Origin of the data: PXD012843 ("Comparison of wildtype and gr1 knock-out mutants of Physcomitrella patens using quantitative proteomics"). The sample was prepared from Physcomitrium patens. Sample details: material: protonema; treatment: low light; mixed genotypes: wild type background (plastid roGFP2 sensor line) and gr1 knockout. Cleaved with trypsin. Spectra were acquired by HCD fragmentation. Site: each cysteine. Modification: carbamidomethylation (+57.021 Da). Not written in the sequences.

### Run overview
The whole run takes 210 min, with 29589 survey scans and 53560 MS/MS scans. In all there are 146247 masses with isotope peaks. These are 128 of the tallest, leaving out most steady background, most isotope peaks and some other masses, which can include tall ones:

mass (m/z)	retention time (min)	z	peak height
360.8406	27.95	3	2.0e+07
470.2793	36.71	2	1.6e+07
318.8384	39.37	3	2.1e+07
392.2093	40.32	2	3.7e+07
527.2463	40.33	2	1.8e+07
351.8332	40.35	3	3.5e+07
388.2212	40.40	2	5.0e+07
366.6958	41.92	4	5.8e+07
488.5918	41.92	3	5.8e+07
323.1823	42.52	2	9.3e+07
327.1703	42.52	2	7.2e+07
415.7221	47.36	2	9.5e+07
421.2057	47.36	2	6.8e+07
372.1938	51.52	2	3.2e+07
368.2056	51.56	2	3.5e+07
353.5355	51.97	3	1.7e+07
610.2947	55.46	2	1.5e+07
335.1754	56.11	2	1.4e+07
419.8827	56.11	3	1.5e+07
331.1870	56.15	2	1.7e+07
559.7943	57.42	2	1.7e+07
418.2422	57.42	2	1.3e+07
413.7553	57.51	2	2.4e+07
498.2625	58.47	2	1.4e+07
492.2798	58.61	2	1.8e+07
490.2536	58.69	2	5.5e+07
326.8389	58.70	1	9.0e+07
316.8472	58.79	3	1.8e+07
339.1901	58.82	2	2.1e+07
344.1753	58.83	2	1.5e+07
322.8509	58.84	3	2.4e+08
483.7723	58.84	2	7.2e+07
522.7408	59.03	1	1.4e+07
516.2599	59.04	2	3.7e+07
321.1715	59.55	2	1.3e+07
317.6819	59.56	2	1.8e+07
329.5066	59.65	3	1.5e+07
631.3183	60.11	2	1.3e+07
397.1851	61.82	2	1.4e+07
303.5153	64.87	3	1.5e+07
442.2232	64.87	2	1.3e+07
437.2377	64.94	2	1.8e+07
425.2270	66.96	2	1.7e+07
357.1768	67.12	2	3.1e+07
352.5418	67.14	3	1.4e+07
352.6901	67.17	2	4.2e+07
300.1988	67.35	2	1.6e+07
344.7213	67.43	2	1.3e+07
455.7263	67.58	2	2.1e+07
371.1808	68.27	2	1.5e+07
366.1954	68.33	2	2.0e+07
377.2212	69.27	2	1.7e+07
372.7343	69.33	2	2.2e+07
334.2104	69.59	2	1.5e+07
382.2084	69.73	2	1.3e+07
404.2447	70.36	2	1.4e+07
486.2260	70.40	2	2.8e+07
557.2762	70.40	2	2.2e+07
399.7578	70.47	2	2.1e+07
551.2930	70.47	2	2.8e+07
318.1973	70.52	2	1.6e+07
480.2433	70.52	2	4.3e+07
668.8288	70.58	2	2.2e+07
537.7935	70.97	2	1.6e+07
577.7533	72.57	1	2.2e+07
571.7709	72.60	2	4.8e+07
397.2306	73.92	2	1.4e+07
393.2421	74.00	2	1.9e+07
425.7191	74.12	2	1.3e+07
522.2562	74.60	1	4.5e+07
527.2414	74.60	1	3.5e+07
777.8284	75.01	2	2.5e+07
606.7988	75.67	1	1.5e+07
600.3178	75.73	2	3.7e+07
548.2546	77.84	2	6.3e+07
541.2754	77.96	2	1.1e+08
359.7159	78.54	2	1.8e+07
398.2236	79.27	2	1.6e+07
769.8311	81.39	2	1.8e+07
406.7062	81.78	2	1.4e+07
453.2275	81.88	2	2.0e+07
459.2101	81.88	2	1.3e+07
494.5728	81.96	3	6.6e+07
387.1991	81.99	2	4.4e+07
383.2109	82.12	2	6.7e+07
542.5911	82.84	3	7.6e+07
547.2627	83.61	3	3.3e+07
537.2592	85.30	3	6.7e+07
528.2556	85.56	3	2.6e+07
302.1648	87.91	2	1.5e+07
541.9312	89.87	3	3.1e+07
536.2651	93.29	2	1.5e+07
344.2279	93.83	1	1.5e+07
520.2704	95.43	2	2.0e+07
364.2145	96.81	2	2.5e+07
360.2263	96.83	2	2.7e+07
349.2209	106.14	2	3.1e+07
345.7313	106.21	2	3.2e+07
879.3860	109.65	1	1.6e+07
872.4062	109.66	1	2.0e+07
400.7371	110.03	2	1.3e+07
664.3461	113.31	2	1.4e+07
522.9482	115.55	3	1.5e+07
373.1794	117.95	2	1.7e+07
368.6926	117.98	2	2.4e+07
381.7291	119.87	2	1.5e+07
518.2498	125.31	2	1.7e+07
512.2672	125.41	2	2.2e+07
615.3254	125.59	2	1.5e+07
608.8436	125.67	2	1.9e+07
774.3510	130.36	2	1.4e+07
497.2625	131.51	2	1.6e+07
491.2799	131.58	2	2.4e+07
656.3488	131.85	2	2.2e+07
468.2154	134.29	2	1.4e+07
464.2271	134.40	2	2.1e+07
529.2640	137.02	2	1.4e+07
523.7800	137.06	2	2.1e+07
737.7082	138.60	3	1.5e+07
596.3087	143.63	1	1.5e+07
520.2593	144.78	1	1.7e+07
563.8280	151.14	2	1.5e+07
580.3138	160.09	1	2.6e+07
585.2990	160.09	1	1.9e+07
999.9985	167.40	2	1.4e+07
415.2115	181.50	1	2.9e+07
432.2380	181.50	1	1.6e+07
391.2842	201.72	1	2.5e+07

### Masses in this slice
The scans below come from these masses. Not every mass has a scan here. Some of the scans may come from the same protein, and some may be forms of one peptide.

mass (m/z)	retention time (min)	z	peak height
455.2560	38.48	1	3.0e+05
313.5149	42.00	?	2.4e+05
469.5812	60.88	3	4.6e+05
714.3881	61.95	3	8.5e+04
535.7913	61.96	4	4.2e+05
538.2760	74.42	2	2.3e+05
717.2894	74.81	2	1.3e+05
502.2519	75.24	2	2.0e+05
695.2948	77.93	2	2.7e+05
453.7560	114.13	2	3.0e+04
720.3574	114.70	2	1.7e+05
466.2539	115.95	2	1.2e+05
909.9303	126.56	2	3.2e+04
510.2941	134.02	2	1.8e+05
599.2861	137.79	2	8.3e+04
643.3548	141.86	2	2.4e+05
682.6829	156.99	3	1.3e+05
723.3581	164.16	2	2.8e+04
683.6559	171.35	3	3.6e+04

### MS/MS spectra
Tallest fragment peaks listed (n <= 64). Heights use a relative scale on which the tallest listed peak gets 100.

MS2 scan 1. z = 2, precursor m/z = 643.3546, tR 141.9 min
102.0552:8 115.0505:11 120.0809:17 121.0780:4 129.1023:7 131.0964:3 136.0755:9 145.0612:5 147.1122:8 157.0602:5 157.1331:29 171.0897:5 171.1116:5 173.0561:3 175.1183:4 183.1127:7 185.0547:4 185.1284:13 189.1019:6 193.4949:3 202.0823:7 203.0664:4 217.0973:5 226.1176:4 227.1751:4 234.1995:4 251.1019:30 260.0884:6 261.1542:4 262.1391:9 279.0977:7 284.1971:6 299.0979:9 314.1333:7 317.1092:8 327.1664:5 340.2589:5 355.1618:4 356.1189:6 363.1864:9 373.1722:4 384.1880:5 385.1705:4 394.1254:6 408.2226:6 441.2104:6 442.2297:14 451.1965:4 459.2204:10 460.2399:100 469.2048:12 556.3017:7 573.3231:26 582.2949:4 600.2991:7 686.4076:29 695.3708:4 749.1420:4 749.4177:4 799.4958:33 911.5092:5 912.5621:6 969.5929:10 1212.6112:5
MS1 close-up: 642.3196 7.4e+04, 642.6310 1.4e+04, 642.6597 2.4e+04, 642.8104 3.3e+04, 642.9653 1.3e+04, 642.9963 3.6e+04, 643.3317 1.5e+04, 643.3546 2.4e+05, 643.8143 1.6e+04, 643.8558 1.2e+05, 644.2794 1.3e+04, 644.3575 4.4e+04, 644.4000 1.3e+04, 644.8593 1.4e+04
Hits:
* GGSDGLLLLPTDK, probability 99%
Fragment ions: 147.1122 [y1]; 262.1391 [y2]; 363.1864 [y3]; 460.2399 [y4]; 573.3231 [y5]; 686.4076 [y6]; 799.4958 [y7]; 969.5929 [y9]; 115.0505 [b2]; 202.0823 [b3]; 317.1092 [b4]; 600.2991 [b7]; 129.1023 [y1-H2O]; 442.2297 [y4-H2O]; 556.3017 [y5-NH3]; 299.0979 [b4-H2O]; 356.1189 [b5-H2O]; 469.2048 [b6-H2O]; 695.3708 [b8-H2O]; 145.0612 [GS internal]; 171.1116 [GL internal]; 173.0561 [DG internal]; 185.0547 [SD-H2O internal]; 203.0664 [SD internal]; 227.1751 [LL internal]; 260.0884 [GSD internal]; 284.1971 [GLL internal]; 314.1333 [PTD internal]; 340.2589 [LLL internal]; 373.1722 [SDGL internal]

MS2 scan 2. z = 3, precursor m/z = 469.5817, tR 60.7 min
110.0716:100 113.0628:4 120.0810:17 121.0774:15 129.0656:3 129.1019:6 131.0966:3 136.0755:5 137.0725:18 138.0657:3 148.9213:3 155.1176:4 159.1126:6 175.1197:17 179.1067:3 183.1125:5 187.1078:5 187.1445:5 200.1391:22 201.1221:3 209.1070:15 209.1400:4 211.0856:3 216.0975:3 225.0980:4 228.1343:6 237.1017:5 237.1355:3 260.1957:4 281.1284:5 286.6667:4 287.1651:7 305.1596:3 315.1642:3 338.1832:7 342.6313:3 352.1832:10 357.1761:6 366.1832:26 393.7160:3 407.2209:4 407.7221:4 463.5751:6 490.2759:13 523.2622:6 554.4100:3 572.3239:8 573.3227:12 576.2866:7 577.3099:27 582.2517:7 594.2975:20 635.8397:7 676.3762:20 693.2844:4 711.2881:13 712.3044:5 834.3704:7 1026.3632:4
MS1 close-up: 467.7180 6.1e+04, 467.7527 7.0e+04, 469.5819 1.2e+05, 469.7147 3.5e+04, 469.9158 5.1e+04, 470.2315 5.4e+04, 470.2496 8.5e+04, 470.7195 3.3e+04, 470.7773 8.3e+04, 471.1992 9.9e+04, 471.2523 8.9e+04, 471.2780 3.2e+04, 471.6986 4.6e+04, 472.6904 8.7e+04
Hits:
* HSNLAAHVSPAFR, probability 99%
Fragment ions: 175.1197 [y1]; 490.2759 [y4]; 577.3099 [y5]; 676.3762 [y6]; 407.2209 [y7^2]; 225.0980 [b2]; 523.2622 [b5]; 594.2975 [b6]; 366.1832 [b7^2]; 305.1596 [y2-NH3]; 576.2866 [b6-H2O]; 357.1761 [b7-H2O^2]; 463.5751 [precursor-H2O^3]; 159.1126 [VS-CO internal]; 187.1078 [VS internal]; 200.1391 [NL-CO internal]; 209.1400 [HV-CO internal]; 228.1343 [NL internal]; 237.1355 [HV internal]; 315.1642 [SNL internal]; 110.0716 [immonium H]; 120.0810 [immonium F]; 407.7221 [y7^2 13C]

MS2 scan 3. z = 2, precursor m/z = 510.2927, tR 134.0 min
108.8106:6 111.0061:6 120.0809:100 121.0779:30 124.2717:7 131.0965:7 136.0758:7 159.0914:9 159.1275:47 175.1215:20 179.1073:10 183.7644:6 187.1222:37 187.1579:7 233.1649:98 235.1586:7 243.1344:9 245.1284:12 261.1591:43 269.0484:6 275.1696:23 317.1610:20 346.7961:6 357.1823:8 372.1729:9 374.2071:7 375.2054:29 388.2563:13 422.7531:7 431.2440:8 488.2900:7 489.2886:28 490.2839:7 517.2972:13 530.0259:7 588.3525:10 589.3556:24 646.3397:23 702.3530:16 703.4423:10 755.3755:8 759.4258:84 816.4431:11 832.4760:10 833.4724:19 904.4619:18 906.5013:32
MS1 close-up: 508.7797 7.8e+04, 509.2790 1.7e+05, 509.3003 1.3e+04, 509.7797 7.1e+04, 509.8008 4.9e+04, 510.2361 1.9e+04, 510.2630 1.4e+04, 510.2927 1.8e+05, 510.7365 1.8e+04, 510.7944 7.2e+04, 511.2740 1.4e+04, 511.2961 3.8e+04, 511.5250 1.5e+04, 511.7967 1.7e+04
Hits:
* IFLEELGAK, probability 99%
Fragment ions: 275.1696 [y3]; 388.2563 [y4]; 517.2972 [y5]; 646.3397 [y6]; 759.4258 [y7]; 906.5013 [y8]; 261.1591 [b2]; 233.1649 [a2]; 243.1344 [LE internal]; 372.1729 [LEE internal]; 120.0809 [immonium F]

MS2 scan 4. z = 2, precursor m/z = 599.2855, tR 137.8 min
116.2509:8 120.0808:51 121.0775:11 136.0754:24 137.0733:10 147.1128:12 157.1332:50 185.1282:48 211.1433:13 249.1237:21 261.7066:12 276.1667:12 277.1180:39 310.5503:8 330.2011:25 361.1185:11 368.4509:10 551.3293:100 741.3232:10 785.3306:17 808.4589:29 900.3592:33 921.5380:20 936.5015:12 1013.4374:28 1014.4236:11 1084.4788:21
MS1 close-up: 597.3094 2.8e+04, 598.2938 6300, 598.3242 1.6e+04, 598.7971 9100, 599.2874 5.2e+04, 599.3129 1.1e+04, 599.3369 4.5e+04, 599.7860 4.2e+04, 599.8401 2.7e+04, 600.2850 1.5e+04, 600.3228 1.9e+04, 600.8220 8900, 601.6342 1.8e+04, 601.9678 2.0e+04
Hits:
* IAIDFCEAMK, probability 99%
Fragment ions: 147.1128 [y1]; 785.3306 [y6]; 900.3592 [y7]; 1013.4374 [y8]; 1084.4788 [y9]; 185.1282 [b2]; 157.1332 [a2]; 361.1185 [CEA internal]; 120.0808 [immonium F]

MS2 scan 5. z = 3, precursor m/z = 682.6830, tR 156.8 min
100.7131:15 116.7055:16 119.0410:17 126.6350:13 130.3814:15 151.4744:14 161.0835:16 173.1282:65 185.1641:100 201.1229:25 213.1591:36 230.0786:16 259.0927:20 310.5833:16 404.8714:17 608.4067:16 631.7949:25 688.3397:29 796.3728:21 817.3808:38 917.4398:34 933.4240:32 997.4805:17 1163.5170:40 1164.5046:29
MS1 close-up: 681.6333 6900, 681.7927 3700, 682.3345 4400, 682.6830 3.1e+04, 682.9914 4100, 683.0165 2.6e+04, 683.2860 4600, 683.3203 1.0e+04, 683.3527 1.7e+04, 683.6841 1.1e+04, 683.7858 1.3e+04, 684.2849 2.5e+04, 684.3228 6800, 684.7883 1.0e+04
Hits:
* LVTVEEIVTEHWNTYGR, probability 90%
Fragment ions: 796.3728 [y6]; 933.4240 [y7]; 1163.5170 [y9]; 631.7949 [y10^2]; 688.3397 [y11^2]; 817.3808 [y13^2]; 917.4398 [y15^2]; 213.1591 [b2]; 185.1641 [a2]; 173.1282 [VT-CO internal]; 201.1229 [VT internal]; 259.0927 [EE internal]

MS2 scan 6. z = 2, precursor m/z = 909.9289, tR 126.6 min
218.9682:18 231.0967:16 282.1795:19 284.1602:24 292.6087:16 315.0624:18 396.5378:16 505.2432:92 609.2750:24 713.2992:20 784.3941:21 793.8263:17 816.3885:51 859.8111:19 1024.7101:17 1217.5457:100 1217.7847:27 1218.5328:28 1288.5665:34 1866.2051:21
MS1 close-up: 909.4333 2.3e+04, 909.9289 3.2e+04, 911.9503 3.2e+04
Hits:
* VSLTEAPEEEIDPCTK at M+1, probability 90%
Fragment ions: 505.2432 [y4]; 1217.5457 [y10]; 609.2750 [y10^2]; 1288.5665 [y11]; 816.3885 [y14^2]; 282.1795 [b3-H2O]; 231.0967 [TE internal]; 713.2992 [PEEEID internal]

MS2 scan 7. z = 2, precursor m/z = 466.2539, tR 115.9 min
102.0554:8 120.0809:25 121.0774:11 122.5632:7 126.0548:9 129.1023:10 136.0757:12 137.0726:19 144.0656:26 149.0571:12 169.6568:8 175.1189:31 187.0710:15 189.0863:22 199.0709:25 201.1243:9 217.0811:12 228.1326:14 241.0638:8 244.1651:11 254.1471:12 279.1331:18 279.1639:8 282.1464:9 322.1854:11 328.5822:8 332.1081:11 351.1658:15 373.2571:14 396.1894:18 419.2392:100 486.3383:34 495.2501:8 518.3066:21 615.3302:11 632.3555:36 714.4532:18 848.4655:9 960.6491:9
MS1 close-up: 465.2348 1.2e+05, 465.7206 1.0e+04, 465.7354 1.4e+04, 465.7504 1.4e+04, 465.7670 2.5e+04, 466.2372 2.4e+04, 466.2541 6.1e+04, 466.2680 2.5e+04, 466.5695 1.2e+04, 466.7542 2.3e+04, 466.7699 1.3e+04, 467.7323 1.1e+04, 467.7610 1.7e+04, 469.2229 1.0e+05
Hits:
* EGLNVPFR, probability 99%
Fragment ions: 175.1189 [y1]; 322.1854 [y2]; 419.2392 [y3]; 518.3066 [y4]; 632.3555 [y5]; 187.0710 [b2]; 615.3302 [y5-NH3]; 282.1464 [b3-H2O]; 396.1894 [b4-H2O]; 495.2501 [b5-H2O]; 102.0554 [a1]; 228.1326 [LN internal]; 120.0809 [immonium F]

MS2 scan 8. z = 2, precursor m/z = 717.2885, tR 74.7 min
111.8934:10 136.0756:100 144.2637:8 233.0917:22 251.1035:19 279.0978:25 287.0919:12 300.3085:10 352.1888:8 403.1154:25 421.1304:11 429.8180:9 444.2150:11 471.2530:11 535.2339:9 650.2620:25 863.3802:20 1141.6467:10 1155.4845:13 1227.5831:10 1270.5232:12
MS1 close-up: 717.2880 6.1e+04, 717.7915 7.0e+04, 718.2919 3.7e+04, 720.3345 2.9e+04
Hits:
* YDYENVDSDDAK, probability 90%
Fragment ions: 535.2339 [y5]; 650.2620 [y6]; 863.3802 [y8]; 1155.4845 [y10]; 1270.5232 [y11]; 279.0978 [b2]; 251.1035 [a2]; 136.0756 [immonium Y]

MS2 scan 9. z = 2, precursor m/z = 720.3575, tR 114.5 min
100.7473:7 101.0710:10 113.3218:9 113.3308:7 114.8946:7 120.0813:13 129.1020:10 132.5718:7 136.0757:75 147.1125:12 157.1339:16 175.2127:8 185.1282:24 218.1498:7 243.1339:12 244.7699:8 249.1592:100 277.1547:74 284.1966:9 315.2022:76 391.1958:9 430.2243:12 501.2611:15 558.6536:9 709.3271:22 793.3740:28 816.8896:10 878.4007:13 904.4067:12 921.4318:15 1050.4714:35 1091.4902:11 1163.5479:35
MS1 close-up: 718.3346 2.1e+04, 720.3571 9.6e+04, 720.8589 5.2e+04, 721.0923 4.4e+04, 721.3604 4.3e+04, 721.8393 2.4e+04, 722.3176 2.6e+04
Hits:
* LYIEQYEADPAK, probability 99%
Fragment ions: 147.1125 [y1]; 218.1498 [y2]; 315.2022 [y3]; 430.2243 [y4]; 501.2611 [y5]; 793.3740 [y7]; 921.4318 [y8]; 1050.4714 [y9]; 1163.5479 [y10]; 277.1547 [b2]; 129.1020 [y1-H2O]; 904.4067 [y8-NH3]; 249.1592 [a2]; 243.1339 [IE internal]; 101.0710 [immonium Q]; 136.0757 [immonium Y]

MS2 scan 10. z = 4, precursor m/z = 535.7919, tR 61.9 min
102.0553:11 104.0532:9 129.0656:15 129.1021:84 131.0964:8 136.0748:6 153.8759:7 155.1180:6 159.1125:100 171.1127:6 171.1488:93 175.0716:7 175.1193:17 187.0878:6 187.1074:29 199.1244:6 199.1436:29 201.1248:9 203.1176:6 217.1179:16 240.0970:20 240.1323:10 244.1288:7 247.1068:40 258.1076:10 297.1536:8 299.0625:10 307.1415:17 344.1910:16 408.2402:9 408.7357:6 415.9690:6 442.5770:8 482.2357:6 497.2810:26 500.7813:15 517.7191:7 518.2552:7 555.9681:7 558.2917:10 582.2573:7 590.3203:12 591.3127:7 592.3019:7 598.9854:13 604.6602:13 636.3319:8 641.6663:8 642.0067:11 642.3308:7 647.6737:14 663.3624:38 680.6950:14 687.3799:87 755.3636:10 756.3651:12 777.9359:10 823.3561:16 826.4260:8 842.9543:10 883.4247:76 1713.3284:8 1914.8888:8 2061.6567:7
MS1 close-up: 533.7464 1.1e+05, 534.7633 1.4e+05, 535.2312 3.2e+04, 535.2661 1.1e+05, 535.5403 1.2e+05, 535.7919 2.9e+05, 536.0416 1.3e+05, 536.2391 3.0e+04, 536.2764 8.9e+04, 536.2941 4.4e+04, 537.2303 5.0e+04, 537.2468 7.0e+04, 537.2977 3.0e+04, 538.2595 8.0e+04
Hits:
* VVEQETKPIDGQKPGTSGLR at M+1, probability 98%
Fragment ions: 175.1193 [y1]; 590.3203 [y6]; 687.3799 [y7]; 344.1910 [y7^2]; 408.2402 [y8^2]; 500.7813 [y10^2]; 558.2917 [y11^2]; 663.3624 [y13^2]; 442.5770 [y13^3]; 777.9359 [y15^2]; 604.6602 [y17^3]; 647.6737 [y18^3]; 680.6950 [y19^3]; 199.1436 [b2]; 598.9854 [b17^3]; 171.1488 [a2]; 102.0553 [immonium E]

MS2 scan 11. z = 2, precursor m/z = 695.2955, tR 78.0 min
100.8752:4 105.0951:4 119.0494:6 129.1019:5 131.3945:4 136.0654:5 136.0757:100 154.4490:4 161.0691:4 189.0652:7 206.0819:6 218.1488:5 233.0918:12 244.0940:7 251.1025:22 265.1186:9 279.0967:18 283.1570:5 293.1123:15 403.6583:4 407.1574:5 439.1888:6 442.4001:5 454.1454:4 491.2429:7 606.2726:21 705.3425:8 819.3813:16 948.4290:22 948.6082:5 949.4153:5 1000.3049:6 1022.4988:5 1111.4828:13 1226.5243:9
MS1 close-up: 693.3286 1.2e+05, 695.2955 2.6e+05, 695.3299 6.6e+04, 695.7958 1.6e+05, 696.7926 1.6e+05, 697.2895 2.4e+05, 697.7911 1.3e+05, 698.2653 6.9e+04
Hits:
* YDYENVDSDAAK, probability 99%
Fragment ions: 218.1488 [y2]; 491.2429 [y5]; 606.2726 [y6]; 705.3425 [y7]; 819.3813 [y8]; 948.4290 [y9]; 1111.4828 [y10]; 1226.5243 [y11]; 279.0967 [b2]; 129.1019 [y1-H2O]; 251.1025 [a2]; 244.0940 [EN internal]; 265.1186 [YE-CO internal]; 293.1123 [YE internal]; 407.1574 [YEN internal]; 136.0757 [immonium Y]

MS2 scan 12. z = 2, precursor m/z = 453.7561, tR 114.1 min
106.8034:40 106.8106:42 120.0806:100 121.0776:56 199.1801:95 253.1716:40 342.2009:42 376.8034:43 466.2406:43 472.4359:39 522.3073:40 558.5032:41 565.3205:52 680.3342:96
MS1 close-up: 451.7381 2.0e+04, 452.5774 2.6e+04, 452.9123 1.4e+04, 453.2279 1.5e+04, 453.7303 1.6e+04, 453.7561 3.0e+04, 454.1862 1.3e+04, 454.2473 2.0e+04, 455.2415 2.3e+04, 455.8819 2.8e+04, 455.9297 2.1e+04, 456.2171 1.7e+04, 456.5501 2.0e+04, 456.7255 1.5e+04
Hits:
* LIDVGFSR, probability 90%
Fragment ions: 466.2406 [y4]; 565.3205 [y5]; 680.3342 [y6]; 342.2009 [b3]; 199.1801 [a2]; 120.0806 [immonium F]

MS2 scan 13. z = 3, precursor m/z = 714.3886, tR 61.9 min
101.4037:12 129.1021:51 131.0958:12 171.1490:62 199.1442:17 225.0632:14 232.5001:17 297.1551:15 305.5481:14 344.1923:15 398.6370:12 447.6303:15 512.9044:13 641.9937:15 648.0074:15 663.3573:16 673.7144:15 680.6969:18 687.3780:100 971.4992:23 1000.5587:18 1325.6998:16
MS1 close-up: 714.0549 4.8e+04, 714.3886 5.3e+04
Hits:
* VVEQETKPIDGQKPGTSGLR at M+2, probability 60%
* another sequence or form, probability 40%
Fragment ions: 687.3780 [y7]; 344.1923 [y7^2]; 1000.5587 [y10]; 1325.6998 [y13]; 663.3573 [y13^2]; 680.6969 [y19^3]; 199.1442 [b2]; 171.1490 [a2]

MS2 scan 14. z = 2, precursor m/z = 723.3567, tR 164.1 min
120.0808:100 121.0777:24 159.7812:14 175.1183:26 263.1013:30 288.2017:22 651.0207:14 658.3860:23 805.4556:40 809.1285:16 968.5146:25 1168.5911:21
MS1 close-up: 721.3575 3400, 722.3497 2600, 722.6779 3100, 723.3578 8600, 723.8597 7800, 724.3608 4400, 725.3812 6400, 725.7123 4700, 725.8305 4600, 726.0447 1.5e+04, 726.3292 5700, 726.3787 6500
Hits:
* FDNTYFQELLR, probability 99%
Fragment ions: 175.1183 [y1]; 288.2017 [y2]; 658.3860 [y5]; 805.4556 [y6]; 968.5146 [y7]; 263.1013 [b2]; 120.0808 [immonium F]

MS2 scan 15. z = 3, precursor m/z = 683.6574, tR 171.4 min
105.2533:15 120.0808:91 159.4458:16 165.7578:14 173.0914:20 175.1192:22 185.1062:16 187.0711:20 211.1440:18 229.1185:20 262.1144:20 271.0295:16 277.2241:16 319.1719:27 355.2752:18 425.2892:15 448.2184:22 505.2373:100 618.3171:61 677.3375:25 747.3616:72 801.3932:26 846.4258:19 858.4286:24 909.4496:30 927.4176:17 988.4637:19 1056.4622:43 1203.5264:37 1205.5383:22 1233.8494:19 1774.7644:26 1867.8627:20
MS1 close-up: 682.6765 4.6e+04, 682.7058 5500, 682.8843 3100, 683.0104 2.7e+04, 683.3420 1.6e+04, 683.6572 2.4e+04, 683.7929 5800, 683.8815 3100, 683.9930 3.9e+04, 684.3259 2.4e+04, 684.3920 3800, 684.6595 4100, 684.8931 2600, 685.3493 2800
Hits:
* DTPIHTFDEFVELGEGSR, probability 99%
Fragment ions: 175.1192 [y1]; 319.1719 [y3]; 448.2184 [y4]; 505.2373 [y5]; 618.3171 [y6]; 747.3616 [y7]; 846.4258 [y8]; 927.4176 [b8]; 1056.4622 [b9]; 1203.5264 [b10]; 187.0711 [GE internal]; 211.1440 [PI internal]; 229.1185 [VE internal]; 120.0808 [immonium F]

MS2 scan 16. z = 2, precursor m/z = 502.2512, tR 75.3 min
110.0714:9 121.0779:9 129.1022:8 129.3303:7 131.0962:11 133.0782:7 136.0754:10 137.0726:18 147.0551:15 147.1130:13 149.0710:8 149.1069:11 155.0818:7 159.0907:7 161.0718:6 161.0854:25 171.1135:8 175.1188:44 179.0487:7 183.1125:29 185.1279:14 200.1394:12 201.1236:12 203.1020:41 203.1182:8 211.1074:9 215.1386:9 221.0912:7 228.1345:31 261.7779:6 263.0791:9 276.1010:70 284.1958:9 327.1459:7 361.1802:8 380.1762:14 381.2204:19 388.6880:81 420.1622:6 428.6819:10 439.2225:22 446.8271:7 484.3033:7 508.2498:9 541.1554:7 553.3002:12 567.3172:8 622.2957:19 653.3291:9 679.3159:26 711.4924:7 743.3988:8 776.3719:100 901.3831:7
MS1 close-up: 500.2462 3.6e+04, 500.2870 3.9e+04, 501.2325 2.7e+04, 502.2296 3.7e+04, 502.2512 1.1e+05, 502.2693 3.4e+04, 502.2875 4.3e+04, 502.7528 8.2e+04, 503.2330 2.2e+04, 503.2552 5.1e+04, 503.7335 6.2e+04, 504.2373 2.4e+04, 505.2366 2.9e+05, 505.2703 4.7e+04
Hits:
* INPGNFADR, probability 99%
Fragment ions: 175.1188 [y1]; 361.1802 [y3]; 508.2498 [y4]; 622.2957 [y5]; 679.3159 [y6]; 776.3719 [y7]; 388.6880 [y7^2]; 228.1345 [b2]; 380.1762 [y7-NH3^2]; 211.1074 [b2-NH3]; 200.1394 [a2]

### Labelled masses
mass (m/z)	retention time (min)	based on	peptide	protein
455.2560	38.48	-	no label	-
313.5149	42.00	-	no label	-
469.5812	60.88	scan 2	HSNLAAHVSPAFR	Small ribosomal subunit protein uS17 N-terminal domain-containing protein (A9RQ30)
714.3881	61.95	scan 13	VVEQETKPIDGQKPGTSGLR at M+2 (uncertain)	a variant or close relative of phosphoglucomutase (alpha-D-glucose-1,6-bisphosphate-dependent) (A9RE43), if the peptide is right
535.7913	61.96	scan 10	VVEQETKPIDGQKPGTSGLR at M+1	a variant or close relative of phosphoglucomutase (alpha-D-glucose-1,6-bisphosphate-dependent) (A9RE43)
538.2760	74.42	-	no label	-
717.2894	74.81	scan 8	YDYENVDSDDAK	phosphoglucomutase (alpha-D-glucose-1,6-bisphosphate-dependent) (A9RE43)
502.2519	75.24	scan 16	INPGNFADR	4-hydroxy-3-methylbut-2-en-1-yl diphosphate synthase (ferredoxin), chloroplastic (A0A2K1IYN5)
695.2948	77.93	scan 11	YDYENVDSDAAK	a variant or close relative of phosphoglucomutase (alpha-D-glucose-1,6-bisphosphate-dependent) (A9RE43)
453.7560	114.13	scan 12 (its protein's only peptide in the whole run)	LIDVGFSR	glycylpeptide N-tetradecanoyltransferase (A0A2K1JKE3) (rests on one peptide)
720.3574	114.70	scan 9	LYIEQYEADPAK	phosphoglucomutase (alpha-D-glucose-1,6-bisphosphate-dependent) (A9RE43)
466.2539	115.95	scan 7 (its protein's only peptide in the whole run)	EGLNVPFR	glutamate--cysteine ligase (A0A2K1KZL1) (rests on one peptide)
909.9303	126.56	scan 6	VSLTEAPEEEIDPCTK at M+1	4-hydroxy-3-methylbut-2-en-1-yl diphosphate synthase (ferredoxin), chloroplastic (A0A2K1IYN5)
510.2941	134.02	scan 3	IFLEELGAK	phosphoglucomutase (alpha-D-glucose-1,6-bisphosphate-dependent) (A9RE43)
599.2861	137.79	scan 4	IAIDFCEAMK	L-ascorbate peroxidase (A0A2K1L9S9)
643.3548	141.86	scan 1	GGSDGLLLLPTDK	L-ascorbate peroxidase (A0A2K1L9S9)
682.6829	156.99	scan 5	LVTVEEIVTEHWNTYGR	phosphoglucomutase (alpha-D-glucose-1,6-bisphosphate-dependent) (A9RE43)
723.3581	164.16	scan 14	FDNTYFQELLR	L-ascorbate peroxidase (A0A2K1L9S9)
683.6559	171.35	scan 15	DTPIHTFDEFVELGEGSR	AMP-dependent synthetase/ligase domain-containing protein (A0A2K1IYW8)

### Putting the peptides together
- Scans 1, 4 and 14: 3 peptides of L-ascorbate peroxidase (LOC112273052, A0A2K1L9S9). These scans cover residues 74-83 and 183-206 of its 300 residues.
- Scans 3, 5, 8, 9, 10 and 11: 6 peptides of phosphoglucomutase (alpha-D-glucose-1,6-bisphosphate-dependent) (LOC112293410, A9RE43) or of its close relatives. Scan 13 may belong here too.
- Scans 6 and 16: 2 peptides of 4-hydroxy-3-methylbut-2-en-1-yl diphosphate synthase (ferredoxin), chloroplastic (LOC112296118, A0A2K1IYN5). These scans cover residues 196-204 and 353-368 of its 751 residues.